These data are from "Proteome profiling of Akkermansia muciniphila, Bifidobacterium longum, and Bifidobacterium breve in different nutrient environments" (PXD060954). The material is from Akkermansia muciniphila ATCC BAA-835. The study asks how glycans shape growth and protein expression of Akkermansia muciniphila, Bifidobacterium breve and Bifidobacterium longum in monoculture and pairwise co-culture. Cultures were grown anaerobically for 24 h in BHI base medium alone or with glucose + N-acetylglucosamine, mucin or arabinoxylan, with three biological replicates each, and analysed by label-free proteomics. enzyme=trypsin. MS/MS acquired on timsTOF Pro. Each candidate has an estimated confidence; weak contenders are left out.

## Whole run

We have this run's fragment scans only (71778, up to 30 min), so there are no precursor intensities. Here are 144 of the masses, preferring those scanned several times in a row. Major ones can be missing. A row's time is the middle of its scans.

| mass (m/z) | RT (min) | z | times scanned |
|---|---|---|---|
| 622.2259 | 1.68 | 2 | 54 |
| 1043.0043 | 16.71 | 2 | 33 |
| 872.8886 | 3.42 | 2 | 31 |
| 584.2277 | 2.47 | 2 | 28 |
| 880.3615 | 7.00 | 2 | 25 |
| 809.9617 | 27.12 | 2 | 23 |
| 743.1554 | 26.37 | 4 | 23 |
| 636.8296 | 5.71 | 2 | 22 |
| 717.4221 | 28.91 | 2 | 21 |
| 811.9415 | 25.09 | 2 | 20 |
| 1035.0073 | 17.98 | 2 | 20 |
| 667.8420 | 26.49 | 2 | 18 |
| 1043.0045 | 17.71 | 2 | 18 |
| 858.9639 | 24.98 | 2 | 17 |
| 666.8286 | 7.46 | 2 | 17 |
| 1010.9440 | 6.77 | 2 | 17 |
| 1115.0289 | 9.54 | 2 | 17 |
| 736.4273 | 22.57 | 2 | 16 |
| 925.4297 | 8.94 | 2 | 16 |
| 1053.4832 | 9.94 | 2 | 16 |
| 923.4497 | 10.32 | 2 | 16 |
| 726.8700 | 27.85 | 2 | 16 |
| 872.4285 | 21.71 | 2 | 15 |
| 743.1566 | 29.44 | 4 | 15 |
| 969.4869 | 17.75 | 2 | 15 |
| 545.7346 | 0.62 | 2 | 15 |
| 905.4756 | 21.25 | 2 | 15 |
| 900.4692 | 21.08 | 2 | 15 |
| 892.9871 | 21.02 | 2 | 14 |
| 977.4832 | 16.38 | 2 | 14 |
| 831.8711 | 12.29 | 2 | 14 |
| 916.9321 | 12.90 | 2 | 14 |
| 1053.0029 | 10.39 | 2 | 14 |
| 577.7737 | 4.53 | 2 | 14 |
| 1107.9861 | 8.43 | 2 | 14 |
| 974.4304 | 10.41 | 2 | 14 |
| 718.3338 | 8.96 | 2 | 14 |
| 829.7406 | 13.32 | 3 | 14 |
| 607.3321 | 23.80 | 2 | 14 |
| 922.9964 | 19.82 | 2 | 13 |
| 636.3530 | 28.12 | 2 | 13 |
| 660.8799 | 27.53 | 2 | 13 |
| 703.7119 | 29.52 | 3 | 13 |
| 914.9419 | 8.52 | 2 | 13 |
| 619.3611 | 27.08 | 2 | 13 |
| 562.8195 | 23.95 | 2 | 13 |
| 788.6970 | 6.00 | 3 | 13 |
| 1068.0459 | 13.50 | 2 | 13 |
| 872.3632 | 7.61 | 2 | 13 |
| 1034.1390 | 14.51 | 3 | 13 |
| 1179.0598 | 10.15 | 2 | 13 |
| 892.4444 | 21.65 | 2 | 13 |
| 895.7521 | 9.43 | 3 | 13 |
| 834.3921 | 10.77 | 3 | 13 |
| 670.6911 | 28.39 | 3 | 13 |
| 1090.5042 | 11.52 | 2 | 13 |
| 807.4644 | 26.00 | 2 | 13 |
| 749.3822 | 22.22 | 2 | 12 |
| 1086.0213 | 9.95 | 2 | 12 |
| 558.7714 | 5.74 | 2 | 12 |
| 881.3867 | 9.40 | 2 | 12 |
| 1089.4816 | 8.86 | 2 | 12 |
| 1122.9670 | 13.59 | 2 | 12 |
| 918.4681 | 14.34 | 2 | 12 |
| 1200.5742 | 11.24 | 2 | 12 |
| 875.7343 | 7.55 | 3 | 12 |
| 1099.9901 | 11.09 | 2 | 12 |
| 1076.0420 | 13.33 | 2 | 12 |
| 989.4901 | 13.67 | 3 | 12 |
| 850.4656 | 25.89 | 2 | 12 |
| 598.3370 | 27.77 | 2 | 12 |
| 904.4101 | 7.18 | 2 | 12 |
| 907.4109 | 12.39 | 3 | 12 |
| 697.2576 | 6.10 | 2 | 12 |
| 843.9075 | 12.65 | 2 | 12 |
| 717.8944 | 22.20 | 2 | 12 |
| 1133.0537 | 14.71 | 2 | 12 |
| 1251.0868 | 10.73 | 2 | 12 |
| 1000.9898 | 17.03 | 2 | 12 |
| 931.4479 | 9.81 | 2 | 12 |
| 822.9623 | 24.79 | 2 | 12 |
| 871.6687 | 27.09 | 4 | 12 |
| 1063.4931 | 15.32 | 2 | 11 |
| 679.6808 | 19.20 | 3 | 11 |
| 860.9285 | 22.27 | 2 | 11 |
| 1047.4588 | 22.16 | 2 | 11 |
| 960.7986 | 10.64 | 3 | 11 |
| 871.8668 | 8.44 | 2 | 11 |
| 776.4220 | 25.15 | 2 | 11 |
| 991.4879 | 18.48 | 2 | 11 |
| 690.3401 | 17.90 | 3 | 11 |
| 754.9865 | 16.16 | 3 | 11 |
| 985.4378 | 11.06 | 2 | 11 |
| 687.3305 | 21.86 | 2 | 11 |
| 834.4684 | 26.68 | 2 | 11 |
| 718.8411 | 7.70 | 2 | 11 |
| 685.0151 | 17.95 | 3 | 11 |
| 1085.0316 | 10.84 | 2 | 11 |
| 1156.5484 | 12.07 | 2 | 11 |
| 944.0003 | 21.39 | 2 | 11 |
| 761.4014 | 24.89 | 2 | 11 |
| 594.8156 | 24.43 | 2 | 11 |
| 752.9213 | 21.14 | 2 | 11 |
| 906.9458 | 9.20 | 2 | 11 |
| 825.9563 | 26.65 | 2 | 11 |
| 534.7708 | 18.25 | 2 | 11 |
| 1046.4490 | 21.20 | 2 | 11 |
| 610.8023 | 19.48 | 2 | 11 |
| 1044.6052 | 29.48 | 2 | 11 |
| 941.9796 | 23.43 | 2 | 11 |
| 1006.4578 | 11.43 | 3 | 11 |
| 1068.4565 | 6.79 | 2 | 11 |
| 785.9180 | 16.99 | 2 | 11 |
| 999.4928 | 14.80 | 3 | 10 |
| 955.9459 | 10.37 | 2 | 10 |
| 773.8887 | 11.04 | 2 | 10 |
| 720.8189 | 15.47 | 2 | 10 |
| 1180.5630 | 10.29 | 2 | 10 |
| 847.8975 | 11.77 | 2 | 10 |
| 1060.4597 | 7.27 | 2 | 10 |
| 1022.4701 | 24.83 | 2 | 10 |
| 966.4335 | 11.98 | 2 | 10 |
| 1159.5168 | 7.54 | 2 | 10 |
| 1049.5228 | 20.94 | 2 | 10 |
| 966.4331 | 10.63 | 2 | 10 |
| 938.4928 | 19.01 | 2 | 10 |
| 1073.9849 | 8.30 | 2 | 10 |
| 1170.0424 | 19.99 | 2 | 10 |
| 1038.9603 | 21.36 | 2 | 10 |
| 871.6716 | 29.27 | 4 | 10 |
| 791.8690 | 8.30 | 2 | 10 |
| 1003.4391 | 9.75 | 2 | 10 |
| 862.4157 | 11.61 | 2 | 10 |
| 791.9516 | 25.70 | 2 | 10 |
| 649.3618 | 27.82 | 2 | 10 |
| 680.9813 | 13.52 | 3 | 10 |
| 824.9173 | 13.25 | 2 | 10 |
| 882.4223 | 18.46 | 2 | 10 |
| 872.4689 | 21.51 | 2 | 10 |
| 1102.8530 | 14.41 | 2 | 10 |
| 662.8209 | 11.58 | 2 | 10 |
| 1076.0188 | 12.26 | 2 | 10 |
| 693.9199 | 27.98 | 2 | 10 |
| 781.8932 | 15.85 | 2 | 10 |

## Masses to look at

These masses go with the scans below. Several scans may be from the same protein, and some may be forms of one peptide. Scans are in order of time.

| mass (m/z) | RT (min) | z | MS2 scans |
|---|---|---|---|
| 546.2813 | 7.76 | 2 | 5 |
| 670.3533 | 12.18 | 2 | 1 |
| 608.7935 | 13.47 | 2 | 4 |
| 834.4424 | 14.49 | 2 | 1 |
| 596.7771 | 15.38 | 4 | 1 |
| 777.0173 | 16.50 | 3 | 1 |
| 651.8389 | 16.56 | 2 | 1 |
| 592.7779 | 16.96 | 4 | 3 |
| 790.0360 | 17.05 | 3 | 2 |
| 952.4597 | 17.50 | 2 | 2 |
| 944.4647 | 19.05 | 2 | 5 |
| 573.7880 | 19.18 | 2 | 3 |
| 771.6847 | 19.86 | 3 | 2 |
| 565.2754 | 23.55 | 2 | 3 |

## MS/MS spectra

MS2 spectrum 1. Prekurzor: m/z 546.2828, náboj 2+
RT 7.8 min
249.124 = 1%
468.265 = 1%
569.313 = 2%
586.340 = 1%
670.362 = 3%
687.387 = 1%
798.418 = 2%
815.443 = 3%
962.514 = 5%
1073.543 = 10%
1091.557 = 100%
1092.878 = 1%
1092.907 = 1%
Top candidate: EFGATTGRPR 0.90
Source protein: Adenylosuccinate synthetase (purA, B2UPQ6)
Peak annotations:
- 586.340: y5
- 687.387: y6
- 815.443: y8
- 962.514: y9
- 468.265: y4-NH3
- 569.313: y5-NH3
- 670.362: y6-NH3
- 798.418: y8-NH3
- 249.124: a2
- 1091.557: prec

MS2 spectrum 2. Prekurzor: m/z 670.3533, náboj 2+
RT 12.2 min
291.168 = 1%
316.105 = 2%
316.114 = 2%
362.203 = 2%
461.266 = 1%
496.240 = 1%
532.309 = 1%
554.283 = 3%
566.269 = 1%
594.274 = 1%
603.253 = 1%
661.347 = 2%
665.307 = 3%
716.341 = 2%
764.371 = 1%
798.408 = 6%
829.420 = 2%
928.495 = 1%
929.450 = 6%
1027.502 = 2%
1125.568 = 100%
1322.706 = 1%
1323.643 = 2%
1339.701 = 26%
Top candidate: TIPVMHEAVASGK 0.99
Source protein: Adenylosuccinate synthetase (purA, B2UPQ6)
Peak annotations:
- 291.168: y3
- 362.203: y4
- 461.266: y5
- 532.309: y6
- 661.347: y7
- 798.408: y8
- 929.450: y9
- 1125.568: y11
- 554.283: y11-H2O++
- 1339.701: prec
- 665.307: internal PVMHEA

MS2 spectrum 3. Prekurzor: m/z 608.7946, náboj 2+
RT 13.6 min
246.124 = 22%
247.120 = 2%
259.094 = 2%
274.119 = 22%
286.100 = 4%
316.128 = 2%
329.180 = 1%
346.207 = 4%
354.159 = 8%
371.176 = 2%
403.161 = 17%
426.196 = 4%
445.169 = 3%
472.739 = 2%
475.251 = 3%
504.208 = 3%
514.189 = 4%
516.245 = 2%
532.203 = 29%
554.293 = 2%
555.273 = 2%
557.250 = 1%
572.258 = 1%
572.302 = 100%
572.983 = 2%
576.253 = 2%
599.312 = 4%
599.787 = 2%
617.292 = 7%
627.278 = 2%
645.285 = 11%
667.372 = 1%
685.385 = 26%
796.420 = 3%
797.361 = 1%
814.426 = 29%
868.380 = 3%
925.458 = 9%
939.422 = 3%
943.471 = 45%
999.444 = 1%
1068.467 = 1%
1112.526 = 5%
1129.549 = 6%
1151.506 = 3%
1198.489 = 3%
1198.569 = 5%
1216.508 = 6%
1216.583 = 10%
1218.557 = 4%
Top candidate: SWEEIPEQAK 0.99
Source protein: Adenylosuccinate synthetase (purA, B2UPQ6)
Peak annotations:
- 346.207: y3
- 475.251: y4
- 572.302: y5
- 685.385: y6
- 814.426: y7
- 943.471: y8
- 1129.549: y9
- 274.119: b2
- 403.161: b3
- 532.203: b4
- 645.285: b5
- 999.444: b8
- 329.180: y3-NH3
- 554.293: y5-H2O
- 555.273: y5-NH3
- 667.372: y6-H2O
- 796.420: y7-H2O
- 925.458: y8-H2O
- 1112.526: y9-NH3
- 514.189: b4-H2O
- 627.278: b5-H2O
- 246.124: a2
- 504.208: a4
- 617.292: a5
- 599.787: prec-H2O++
- 1216.583: prec
- 316.128: internal WE
- 426.196: internal PEQA
- 445.169: internal WEE

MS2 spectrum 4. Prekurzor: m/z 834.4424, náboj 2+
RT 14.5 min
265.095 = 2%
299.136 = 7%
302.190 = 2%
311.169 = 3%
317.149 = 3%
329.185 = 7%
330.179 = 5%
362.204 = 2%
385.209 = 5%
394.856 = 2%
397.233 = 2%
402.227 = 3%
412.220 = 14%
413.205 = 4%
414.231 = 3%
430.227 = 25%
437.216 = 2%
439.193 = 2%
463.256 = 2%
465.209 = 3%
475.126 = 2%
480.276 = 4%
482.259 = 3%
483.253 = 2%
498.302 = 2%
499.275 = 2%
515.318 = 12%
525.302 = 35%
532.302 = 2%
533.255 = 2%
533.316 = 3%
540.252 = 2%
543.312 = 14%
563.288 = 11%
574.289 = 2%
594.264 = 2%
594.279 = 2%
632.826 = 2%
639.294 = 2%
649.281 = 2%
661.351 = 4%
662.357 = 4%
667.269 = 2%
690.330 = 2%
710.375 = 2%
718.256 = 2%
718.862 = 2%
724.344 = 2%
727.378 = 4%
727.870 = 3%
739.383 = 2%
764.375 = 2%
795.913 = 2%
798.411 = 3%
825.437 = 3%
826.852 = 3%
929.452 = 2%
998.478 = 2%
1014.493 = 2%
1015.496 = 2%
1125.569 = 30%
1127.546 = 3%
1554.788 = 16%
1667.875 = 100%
Against scan 2, the neutral mass is about 328.18 Da heavier. The peaks in common include scan 2's y4, y6, y7, y8, y9 and y11.
Top candidate: ITNTIPVMHEAVASGK 0.99
Source protein: Adenylosuccinate synthetase (purA, B2UPQ6)
Peak annotations:
- 362.204: y4
- 532.302: y6
- 661.351: y7
- 798.411: y8
- 929.452: y9
- 1125.569: y11
- 563.288: y11++
- 727.378: y14++
- 1554.788: y15
- 329.185: b3
- 430.227: b4
- 543.312: b5
- 718.862: y14-NH3++
- 311.169: b3-H2O
- 412.220: b4-H2O
- 413.205: b4-NH3
- 525.302: b5-H2O
- 515.318: a5
- 825.437: prec-H2O++
- 1667.875: prec
- 437.216: internal HEAV

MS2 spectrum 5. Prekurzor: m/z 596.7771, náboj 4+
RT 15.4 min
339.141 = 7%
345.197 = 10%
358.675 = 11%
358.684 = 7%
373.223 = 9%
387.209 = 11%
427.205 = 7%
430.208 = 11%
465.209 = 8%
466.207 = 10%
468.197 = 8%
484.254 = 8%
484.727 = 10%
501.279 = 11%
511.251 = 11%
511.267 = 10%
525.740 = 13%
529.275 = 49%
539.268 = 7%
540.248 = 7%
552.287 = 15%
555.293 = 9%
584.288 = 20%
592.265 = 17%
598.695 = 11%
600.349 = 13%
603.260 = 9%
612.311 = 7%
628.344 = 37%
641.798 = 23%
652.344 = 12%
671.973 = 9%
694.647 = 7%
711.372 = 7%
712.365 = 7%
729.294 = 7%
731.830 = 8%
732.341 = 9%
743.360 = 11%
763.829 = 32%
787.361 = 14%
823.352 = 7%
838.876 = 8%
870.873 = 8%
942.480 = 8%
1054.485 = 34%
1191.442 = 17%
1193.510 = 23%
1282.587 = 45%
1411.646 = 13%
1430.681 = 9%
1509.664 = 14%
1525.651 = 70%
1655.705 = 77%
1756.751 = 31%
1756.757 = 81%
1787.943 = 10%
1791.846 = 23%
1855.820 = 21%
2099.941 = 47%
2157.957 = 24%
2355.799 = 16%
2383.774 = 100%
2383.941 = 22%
Top candidate: VGAGPFVTEDEDISNHLHSM[+15.9949]GR 0.99
Source protein: Adenylosuccinate synthetase (purA, B2UPQ6)
Peak annotations:
- 466.207: y4
- 603.260: y5
- 358.675: y6++
- 427.205: y7++
- 1054.485: y9
- 584.288: y10++
- 1282.587: y11
- 641.798: y11++
- 1411.646: y12
- 763.829: y13++
- 1655.705: y14
- 1756.757: y15
- 1855.820: y16
- 2099.941: y18
- 529.275: b6
- 628.344: b7
- 539.268: y5-CH4SO
- 552.287: y10-CH4SO++
- 511.267: b6-H2O
- 711.372: b8-H2O
- 501.279: a6
- 600.349: a7
- 592.265: prec-H2O++++
- 339.141: internal SNH

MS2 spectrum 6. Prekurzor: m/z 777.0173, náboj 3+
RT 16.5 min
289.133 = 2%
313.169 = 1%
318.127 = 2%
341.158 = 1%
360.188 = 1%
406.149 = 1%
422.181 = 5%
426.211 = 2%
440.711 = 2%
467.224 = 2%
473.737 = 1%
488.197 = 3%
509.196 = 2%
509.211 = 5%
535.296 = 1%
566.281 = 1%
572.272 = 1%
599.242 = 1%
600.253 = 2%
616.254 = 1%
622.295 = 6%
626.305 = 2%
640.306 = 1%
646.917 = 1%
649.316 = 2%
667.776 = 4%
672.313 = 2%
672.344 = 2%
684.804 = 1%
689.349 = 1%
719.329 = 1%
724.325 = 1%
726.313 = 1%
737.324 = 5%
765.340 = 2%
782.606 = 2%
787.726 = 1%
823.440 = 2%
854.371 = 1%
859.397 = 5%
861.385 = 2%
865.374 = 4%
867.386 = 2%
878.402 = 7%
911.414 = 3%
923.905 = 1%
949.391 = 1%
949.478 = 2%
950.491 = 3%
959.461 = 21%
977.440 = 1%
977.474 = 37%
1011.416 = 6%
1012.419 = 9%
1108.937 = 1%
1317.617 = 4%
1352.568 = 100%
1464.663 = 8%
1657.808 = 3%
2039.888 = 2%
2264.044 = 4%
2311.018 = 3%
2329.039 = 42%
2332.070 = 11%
Top candidate: C[+57.0215]KPVYETVPGWM[+15.9949]QDISSC[+57.0215]R 0.99
Source protein: Adenylosuccinate synthetase (purA, B2UPQ6)
Peak annotations:
- 422.181: y3
- 509.211: y4
- 622.295: y5
- 737.324: y6
- 865.374: y7
- 1012.419: y8
- 1352.568: y11
- 726.313: y12++
- 289.133: b2
- 878.402: b7
- 977.474: b8
- 566.281: b10++
- 1317.617: b11
- 1464.663: b12
- 854.371: b14++
- 318.127: y2-NH3
- 667.776: y11-H2O++
- 861.385: b7-NH3
- 959.461: b8-H2O
- 724.325: b12-NH3++
- 949.478: a8
- 2329.039: prec
- 341.158: internal PGW
- 360.188: internal PVY
- 488.197: internal PGWM[+15.9949]
- 616.254: internal PGWM[+15.9949]Q
- 689.349: internal PVYETV

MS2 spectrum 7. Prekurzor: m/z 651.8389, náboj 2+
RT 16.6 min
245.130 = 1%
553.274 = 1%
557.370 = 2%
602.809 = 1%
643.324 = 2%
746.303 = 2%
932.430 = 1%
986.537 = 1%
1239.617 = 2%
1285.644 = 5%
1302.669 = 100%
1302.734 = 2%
Top candidate: RC[+57.0215]GWADGVLLR 0.60; alternatively something unlisted 0.40
Source protein: Adenylosuccinate synthetase (purA, B2UPQ6), if the peptide is right
Peak annotations:
- 557.370: y5
- 986.537: y9
- 746.303: b6
- 643.324: prec-NH3++
- 1302.669: prec

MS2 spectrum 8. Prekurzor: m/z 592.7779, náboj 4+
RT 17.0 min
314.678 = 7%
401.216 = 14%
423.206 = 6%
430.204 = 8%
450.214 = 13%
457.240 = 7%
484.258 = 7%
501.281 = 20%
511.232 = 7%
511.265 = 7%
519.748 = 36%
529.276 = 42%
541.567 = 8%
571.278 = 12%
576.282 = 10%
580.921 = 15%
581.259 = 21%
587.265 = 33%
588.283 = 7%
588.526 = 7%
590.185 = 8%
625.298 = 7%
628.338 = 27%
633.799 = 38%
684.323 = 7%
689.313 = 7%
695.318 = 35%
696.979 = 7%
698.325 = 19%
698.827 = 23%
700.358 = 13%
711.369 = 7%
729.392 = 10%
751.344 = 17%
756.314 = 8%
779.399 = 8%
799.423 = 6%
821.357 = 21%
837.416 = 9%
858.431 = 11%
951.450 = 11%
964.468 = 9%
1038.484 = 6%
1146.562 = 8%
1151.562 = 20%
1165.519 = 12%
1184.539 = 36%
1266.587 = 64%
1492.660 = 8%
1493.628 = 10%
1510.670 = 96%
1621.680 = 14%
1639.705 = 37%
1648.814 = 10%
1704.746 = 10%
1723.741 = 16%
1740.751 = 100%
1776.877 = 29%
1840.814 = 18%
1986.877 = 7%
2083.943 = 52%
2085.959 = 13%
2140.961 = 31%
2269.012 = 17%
Compared with scan 5, the neutral mass is about 16.00 Da lighter. Shared peaks include scan 5's b6 and b7. Moved by the same mass, divided by the ion's charge: scan 5's y4 to 450.214, y5 to 587.265, y9 to 1038.484, y10++ to 576.282, y11 to 1266.587.
Top candidate: VGAGPFVTEDEDISNHLHSMGR 0.99
Source protein: Adenylosuccinate synthetase (purA, B2UPQ6)
Peak annotations:
- 450.214: y4
- 587.265: y5
- 700.358: y6
- 837.416: y7
- 951.450: y8
- 1038.484: y9
- 519.748: y9++
- 1151.562: y10
- 576.282: y10++
- 1266.587: y11
- 633.799: y11++
- 698.325: y12++
- 1510.670: y13
- 1639.705: y14
- 1740.751: y15
- 580.921: y15+++
- 1986.877: y17
- 2083.943: y18
- 695.318: y18+++
- 2140.961: y19
- 2269.012: y21
- 529.276: b6
- 628.338: b7
- 729.392: b8
- 858.431: b9
- 511.232: y9-NH3++
- 625.298: y11-NH3++
- 689.313: y12-H2O++
- 1492.660: y13-H2O
- 1493.628: y13-NH3
- 1621.680: y14-H2O
- 1723.741: y15-NH3
- 511.265: b6-H2O
- 711.369: b8-H2O
- 501.281: a6
- 588.283: prec-H2O++++
- 588.526: prec-NH3++++
- 1184.539: prec++
- 401.216: internal GPFV
- 581.259: y15+++ isotope
- 698.827: y12++ isotope

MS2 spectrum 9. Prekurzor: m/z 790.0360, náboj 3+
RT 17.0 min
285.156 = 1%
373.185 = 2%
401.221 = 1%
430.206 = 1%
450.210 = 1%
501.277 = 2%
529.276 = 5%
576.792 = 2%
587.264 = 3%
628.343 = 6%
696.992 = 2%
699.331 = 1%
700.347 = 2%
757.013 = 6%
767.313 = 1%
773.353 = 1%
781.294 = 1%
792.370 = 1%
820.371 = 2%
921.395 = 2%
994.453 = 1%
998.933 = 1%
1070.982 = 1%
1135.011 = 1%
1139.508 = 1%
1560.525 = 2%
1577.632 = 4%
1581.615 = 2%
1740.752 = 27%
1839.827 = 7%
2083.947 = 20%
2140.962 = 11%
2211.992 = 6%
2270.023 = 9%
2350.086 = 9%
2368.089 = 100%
Same neutral mass as scan 8, in a different charge state and at about the same time. The peaks in common include scan 8's b6, b7, y4, y5, y6, y15, y18 and y19.
Top candidate: VGAGPFVTEDEDISNHLHSMGR 0.90
Source protein: Adenylosuccinate synthetase (purA, B2UPQ6)
Peak annotations:
- 450.210: y4
- 587.264: y5
- 700.347: y6
- 1740.752: y15
- 1839.827: y16
- 2083.947: y18
- 2140.962: y19
- 1070.982: y19++
- 2211.992: y20
- 1135.011: y21++
- 757.013: y21+++
- 285.156: b4
- 529.276: b6
- 628.343: b7
- 994.453: b19-H2O++
- 501.277: a6
- 2368.089: prec
- 373.185: internal AGPF

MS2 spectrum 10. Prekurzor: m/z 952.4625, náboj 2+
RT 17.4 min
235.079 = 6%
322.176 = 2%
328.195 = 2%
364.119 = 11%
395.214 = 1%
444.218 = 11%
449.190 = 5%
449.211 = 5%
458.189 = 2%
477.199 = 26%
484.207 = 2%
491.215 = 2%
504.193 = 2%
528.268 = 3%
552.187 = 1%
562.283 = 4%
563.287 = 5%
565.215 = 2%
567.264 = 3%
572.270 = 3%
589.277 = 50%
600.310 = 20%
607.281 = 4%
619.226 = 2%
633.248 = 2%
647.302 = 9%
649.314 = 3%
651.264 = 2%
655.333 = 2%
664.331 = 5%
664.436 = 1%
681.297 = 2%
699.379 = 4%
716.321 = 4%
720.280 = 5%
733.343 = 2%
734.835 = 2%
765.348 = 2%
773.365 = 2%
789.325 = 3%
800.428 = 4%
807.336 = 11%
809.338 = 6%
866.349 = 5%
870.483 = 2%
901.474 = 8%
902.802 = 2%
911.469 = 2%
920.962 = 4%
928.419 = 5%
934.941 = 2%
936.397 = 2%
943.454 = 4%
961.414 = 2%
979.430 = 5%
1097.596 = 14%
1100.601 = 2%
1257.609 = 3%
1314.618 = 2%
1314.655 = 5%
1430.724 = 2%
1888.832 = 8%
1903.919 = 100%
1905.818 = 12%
Top candidate: M[+15.9949]SELIGC[+57.0215]PVTTVGVGPDR 0.99
Source protein: Adenylosuccinate synthetase (purA, B2UPQ6)
Peak annotations:
- 444.218: y4
- 600.310: y6
- 699.379: y7
- 800.428: y8
- 901.474: y9
- 1097.596: y11
- 1257.609: y12
- 1314.655: y13
- 235.079: b2
- 364.119: b3
- 477.199: b4
- 647.302: b6
- 807.336: b7
- 649.314: y13-NH3++
- 572.270: b5-H2O
- 789.325: b7-H2O
- 943.454: prec-H2O++
- 1903.919: prec

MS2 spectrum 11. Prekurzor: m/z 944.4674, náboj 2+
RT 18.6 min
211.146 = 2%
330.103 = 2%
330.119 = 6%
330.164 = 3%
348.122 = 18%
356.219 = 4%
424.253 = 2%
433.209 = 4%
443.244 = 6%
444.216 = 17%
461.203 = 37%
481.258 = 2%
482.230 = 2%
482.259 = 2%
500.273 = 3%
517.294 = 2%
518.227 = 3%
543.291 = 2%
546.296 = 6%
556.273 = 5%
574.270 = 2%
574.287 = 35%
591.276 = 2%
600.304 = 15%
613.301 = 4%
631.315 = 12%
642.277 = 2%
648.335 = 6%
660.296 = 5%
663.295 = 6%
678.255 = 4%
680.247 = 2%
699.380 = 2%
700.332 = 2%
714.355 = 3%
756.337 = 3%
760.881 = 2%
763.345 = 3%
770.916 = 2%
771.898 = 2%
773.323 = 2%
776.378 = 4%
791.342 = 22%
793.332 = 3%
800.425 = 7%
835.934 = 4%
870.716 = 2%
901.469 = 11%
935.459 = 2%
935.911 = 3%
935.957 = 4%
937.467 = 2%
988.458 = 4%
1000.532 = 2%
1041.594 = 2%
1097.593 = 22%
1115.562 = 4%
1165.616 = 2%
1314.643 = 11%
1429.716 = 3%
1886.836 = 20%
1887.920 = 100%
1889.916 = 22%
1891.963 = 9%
Relative to scan 10, the neutral mass is about 15.99 Da lighter. Shared peaks include that scan's y4, y6, y7, y8, y9, y11 and y13. Moved by the same mass: scan 10's b3 to 348.122, b4 to 461.203, b6 to 631.315, b7 to 791.342.
Top candidate: MSELIGC[+57.0215]PVTTVGVGPDR 0.99
Source protein: Adenylosuccinate synthetase (purA, B2UPQ6)
Peak annotations:
- 444.216: y4
- 543.291: y5
- 600.304: y6
- 699.380: y7
- 800.425: y8
- 901.469: y9
- 1000.532: y10
- 1097.593: y11
- 1314.643: y13
- 714.355: y14++
- 770.916: y15++
- 348.122: b3
- 461.203: b4
- 574.287: b5
- 631.315: b6
- 791.342: b7
- 556.273: b5-H2O
- 613.301: b6-H2O
- 773.323: b7-H2O
- 433.209: a4
- 546.296: a5
- 763.345: a7
- 935.459: prec-H2O++
- 935.957: prec-NH3++
- 1887.920: prec
- 330.164: internal SEL
- 356.219: internal ELI

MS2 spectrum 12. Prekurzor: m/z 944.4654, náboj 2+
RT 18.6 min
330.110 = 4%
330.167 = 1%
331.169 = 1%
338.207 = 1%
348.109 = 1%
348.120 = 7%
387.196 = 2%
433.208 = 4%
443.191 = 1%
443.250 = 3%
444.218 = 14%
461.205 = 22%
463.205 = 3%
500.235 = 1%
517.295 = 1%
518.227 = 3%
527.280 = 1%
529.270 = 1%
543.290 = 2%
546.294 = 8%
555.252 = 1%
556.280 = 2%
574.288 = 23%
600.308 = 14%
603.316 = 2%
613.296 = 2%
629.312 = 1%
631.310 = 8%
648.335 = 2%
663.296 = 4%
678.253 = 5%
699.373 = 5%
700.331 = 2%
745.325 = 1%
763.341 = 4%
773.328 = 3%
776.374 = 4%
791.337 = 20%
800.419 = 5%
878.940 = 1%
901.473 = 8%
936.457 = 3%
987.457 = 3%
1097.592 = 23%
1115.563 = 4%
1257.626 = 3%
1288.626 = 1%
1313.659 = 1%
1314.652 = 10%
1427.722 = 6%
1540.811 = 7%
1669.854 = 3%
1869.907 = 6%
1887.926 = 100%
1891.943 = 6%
Same precursor as scan 11 and at about the same time. The peaks in common include scan 11's y4, y5, y6, y7, y8, y9, y11 and y13.
Top candidate: MSELIGC[+57.0215]PVTTVGVGPDR 0.99
Source protein: Adenylosuccinate synthetase (purA, B2UPQ6)
Peak annotations:
- 387.196: y3
- 444.218: y4
- 543.290: y5
- 600.308: y6
- 699.373: y7
- 800.419: y8
- 901.473: y9
- 1097.592: y11
- 1257.626: y12
- 629.312: y12++
- 1314.652: y13
- 1427.722: y14
- 1540.811: y15
- 1669.854: y16
- 878.940: y17++
- 348.120: b3
- 461.205: b4
- 574.288: b5
- 631.310: b6
- 791.337: b7
- 987.457: b9
- 1288.626: b12
- 330.110: b3-H2O
- 443.191: b4-H2O
- 556.280: b5-H2O
- 613.296: b6-H2O
- 773.328: b7-H2O
- 433.208: a4
- 546.294: a5
- 603.316: a6
- 763.341: a7
- 1887.926: prec
- 330.167: internal SEL
- 443.250: internal SELI

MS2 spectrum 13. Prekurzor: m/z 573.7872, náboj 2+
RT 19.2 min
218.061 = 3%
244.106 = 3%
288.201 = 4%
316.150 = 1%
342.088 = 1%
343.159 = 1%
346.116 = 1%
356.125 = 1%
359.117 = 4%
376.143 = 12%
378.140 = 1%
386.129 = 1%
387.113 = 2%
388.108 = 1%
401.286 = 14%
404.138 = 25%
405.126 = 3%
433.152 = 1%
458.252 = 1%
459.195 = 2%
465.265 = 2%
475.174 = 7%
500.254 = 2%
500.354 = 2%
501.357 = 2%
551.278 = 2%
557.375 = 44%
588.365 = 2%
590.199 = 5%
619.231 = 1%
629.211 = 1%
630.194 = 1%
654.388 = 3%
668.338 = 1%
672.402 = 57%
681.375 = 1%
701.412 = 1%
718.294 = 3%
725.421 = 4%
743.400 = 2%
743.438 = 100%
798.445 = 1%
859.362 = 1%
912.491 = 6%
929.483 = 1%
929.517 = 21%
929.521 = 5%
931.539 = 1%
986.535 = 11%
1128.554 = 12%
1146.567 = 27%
Top candidate: C[+57.0215]GWADGVLLR 0.99
Source protein: Adenylosuccinate synthetase (purA, B2UPQ6)
Peak annotations:
- 288.201: y2
- 401.286: y3
- 500.354: y4
- 557.375: y5
- 672.402: y6
- 743.438: y7
- 929.521: y8
- 465.265: y8++
- 986.535: y9
- 218.061: b2
- 404.138: b3
- 475.174: b4
- 590.199: b5
- 859.362: b8
- 654.388: y6-H2O
- 725.421: y7-H2O
- 912.491: y8-NH3
- 386.129: b3-H2O
- 629.211: b6-H2O
- 376.143: a3
- 1146.567: prec
- 244.106: internal GW
- 343.159: internal ADGV

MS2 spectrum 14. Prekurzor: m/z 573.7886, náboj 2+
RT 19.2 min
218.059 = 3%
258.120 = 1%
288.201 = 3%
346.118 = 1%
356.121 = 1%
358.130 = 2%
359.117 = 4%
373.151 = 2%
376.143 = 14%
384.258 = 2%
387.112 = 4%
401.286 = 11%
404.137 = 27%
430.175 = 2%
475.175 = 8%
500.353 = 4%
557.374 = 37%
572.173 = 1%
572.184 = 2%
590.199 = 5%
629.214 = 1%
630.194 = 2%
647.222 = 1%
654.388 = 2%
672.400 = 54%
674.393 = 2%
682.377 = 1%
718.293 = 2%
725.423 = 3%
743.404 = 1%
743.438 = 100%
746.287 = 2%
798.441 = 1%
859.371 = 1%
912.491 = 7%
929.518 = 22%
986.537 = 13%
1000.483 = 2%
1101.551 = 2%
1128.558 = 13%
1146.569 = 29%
The same precursor as scan 13 and at about the same time. Shared peaks include that scan's y2, y3, y4, y5, y6, y7, y8 and y9.
Top candidate: C[+57.0215]GWADGVLLR 0.99
Source protein: Adenylosuccinate synthetase (purA, B2UPQ6)
Peak annotations:
- 288.201: y2
- 401.286: y3
- 500.353: y4
- 557.374: y5
- 672.400: y6
- 743.438: y7
- 929.518: y8
- 986.537: y9
- 218.059: b2
- 404.137: b3
- 475.175: b4
- 590.199: b5
- 647.222: b6
- 746.287: b7
- 859.371: b8
- 384.258: y3-NH3
- 654.388: y6-H2O
- 725.423: y7-H2O
- 912.491: y8-NH3
- 572.184: b5-H2O
- 629.214: b6-H2O
- 376.143: a3
- 718.293: a7
- 1146.569: prec
- 373.151: internal WAD

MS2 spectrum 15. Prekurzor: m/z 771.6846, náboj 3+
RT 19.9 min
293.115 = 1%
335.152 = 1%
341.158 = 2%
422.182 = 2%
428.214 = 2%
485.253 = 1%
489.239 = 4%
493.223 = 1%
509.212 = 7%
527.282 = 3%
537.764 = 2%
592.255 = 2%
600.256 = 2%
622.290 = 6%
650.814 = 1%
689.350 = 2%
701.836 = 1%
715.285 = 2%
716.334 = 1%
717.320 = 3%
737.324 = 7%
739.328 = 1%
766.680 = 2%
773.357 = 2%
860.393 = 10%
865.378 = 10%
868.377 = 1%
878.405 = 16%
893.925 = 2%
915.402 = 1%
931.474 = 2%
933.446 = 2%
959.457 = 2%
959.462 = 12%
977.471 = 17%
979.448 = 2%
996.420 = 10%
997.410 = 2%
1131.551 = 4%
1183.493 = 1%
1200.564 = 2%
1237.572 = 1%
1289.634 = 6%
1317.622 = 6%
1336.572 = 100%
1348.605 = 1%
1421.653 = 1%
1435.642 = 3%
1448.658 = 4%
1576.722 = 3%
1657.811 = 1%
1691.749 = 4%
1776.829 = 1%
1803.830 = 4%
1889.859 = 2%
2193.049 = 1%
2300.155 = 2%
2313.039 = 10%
Against scan 6, this peptide measures about 16.00 Da lighter. Shared peaks include that scan's b7, b8, b11, y3, y4, y5, y6 and y7. Moved by the same mass: that scan's b12 to 1448.658, y8 to 996.420, y11 to 1336.572.
Top candidate: C[+57.0215]KPVYETVPGWMQDISSC[+57.0215]R 0.99
Source protein: Adenylosuccinate synthetase (purA, B2UPQ6)
Peak annotations:
- 335.152: y2
- 422.182: y3
- 509.212: y4
- 622.290: y5
- 737.324: y6
- 865.378: y7
- 996.420: y8
- 1336.572: y11
- 1435.642: y12
- 485.253: b4
- 878.405: b7
- 977.471: b8
- 489.239: b8++
- 537.764: b9++
- 1131.551: b10
- 1317.622: b11
- 1448.658: b12
- 1576.722: b13
- 1691.749: b14
- 860.393: b7-H2O
- 959.462: b8-H2O
- 1289.634: a11
- 2313.039: prec
- 341.158: internal PGW
- 600.256: internal PGWMQ
- 689.350: internal PVYETV
- 715.285: internal PGWMQD

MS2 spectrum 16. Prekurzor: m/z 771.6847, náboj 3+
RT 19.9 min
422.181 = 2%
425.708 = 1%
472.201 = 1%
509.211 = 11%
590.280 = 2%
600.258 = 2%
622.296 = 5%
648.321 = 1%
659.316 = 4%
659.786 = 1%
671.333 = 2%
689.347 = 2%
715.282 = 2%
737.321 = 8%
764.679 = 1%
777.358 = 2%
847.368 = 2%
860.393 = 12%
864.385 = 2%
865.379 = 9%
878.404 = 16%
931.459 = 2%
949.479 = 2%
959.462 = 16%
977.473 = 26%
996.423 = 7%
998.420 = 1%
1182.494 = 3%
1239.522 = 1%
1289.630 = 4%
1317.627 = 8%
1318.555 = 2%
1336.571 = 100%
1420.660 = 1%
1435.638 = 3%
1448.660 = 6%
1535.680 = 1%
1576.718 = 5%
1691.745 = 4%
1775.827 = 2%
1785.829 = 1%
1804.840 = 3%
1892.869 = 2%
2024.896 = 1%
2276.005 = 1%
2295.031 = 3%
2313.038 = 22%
Same precursor as scan 15 and at about the same time. The peaks in common include that scan's y3, y4, y5, y6, y7, y8, y11 and y12.
Top candidate: C[+57.0215]KPVYETVPGWMQDISSC[+57.0215]R 0.99
Source protein: Adenylosuccinate synthetase (purA, B2UPQ6)
Peak annotations:
- 422.181: y3
- 509.211: y4
- 622.296: y5
- 737.321: y6
- 865.379: y7
- 996.423: y8
- 1182.494: y9
- 1239.522: y10
- 1336.571: y11
- 1435.638: y12
- 2024.896: y17
- 648.321: b5
- 777.358: b6
- 878.404: b7
- 977.473: b8
- 1317.627: b11
- 659.316: b11++
- 1448.660: b12
- 1576.718: b13
- 1691.745: b14
- 1804.840: b15
- 847.368: y7-H2O
- 1318.555: y11-H2O
- 659.786: y11-H2O++
- 860.393: b7-H2O
- 959.462: b8-H2O
- 949.479: a8
- 1289.630: a11
- 1420.660: a12
- 2313.038: prec
- 472.201: internal PGWM
- 590.280: internal PVYET
- 600.258: internal PGWMQ
- 689.347: internal PVYETV
- 715.282: internal PGWMQD

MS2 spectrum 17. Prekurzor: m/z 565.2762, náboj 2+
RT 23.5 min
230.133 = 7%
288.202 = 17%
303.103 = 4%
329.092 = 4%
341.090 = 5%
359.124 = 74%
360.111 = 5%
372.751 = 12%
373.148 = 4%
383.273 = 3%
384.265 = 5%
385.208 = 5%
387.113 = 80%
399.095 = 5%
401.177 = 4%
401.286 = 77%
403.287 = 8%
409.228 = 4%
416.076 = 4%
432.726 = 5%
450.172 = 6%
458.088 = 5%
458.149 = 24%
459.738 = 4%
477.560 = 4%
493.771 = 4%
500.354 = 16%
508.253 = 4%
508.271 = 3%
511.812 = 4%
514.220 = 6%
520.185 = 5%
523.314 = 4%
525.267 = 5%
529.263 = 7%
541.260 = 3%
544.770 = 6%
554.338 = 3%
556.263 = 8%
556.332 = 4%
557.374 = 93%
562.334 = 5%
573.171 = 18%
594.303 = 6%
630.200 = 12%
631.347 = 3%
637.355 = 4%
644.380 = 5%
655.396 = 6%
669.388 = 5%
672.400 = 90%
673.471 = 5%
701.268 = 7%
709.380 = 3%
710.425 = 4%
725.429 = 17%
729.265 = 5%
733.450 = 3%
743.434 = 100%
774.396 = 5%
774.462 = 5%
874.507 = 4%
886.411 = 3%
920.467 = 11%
Against scan 13, this peptide measures about 17.02 Da lighter. Recurring here: scan 13's y2, y3, y4, y5, y6 and y7. Shifted by that mass: that scan's b3 to 387.113, b4 to 458.149, b5 to 573.171.
Top candidate: C[+39.9949]GWADGVLLR 0.90
Source protein: Adenylosuccinate synthetase (purA, B2UPQ6)
Peak annotations:
- 288.202: y2
- 401.286: y3
- 500.354: y4
- 557.374: y5
- 672.400: y6
- 743.434: y7
- 493.771: y9++
- 387.113: b3
- 458.149: b4
- 573.171: b5
- 630.200: b6
- 729.265: b7
- 383.273: y3-H2O
- 384.265: y3-NH3
- 725.429: y7-H2O
- 701.268: a7
- 556.263: prec-H2O++
- 373.148: internal WAD
- 385.208: internal DGVL

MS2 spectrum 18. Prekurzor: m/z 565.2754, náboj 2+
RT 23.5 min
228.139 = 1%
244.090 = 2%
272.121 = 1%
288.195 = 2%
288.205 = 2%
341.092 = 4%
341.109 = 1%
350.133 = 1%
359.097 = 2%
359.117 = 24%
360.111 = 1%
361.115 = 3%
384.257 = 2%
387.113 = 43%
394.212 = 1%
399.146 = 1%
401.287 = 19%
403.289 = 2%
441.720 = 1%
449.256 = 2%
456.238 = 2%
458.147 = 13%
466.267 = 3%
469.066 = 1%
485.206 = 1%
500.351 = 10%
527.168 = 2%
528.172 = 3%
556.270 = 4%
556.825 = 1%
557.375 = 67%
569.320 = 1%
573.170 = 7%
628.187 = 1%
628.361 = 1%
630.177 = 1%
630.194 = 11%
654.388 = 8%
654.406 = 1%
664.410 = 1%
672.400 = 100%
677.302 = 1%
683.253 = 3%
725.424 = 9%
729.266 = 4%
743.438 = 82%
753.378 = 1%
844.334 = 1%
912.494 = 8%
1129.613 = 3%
The same precursor as scan 17 and at about the same time. Shared peaks include scan 17's b6, b7, y2, y3, y4, y5, y6 and y7.
Top candidate: C[+39.9949]GWADGVLLR 0.75; alternatively something unlisted 0.25
Source protein: Adenylosuccinate synthetase (purA, B2UPQ6), if the peptide is right
Peak annotations:
- 288.205: y2
- 401.287: y3
- 500.351: y4
- 557.375: y5
- 672.400: y6
- 743.438: y7
- 387.113: b3
- 458.147: b4
- 573.170: b5
- 630.194: b6
- 729.266: b7
- 384.257: y3-NH3
- 654.388: y6-H2O
- 725.424: y7-H2O
- 912.494: y8-NH3
- 359.117: a3
- 556.270: prec-H2O++
- 244.090: internal ADG
- 272.121: internal DGV

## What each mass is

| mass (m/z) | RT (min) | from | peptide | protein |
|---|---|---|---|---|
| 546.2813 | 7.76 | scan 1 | EFGATTGRPR | purA |
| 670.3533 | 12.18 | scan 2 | TIPVMHEAVASGK | purA |
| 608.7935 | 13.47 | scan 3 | SWEEIPEQAK | purA |
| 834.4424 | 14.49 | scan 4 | ITNTIPVMHEAVASGK | purA |
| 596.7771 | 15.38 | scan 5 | VGAGPFVTEDEDISNHLHSM[+15.9949]GR | purA |
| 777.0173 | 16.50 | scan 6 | C[+57.0215]KPVYETVPGWM[+15.9949]QDISSC[+57.0215]R | purA |
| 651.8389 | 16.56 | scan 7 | RC[+57.0215]GWADGVLLR (uncertain) | purA, if the peptide is right |
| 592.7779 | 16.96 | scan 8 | VGAGPFVTEDEDISNHLHSMGR | purA |
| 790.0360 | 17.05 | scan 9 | VGAGPFVTEDEDISNHLHSMGR | purA |
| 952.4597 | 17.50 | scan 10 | M[+15.9949]SELIGC[+57.0215]PVTTVGVGPDR | purA |
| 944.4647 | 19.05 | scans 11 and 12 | MSELIGC[+57.0215]PVTTVGVGPDR | purA |
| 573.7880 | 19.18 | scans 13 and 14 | C[+57.0215]GWADGVLLR | purA |
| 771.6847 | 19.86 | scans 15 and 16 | C[+57.0215]KPVYETVPGWMQDISSC[+57.0215]R | purA |
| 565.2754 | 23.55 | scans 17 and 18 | C[+39.9949]GWADGVLLR | purA |

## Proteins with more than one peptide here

- Scans 1, 2, 3, 4, 5, 6, 8, 9, 10, 11, 12, 13, 14, 15, 16 and 17: 8 peptides of Adenylosuccinate synthetase (purA, B2UPQ6). These scans cover residues 200-215, 272-303, 305-314, 365-393 and 399-416 of its 423 residues. Scans 7 and 18 may belong here too.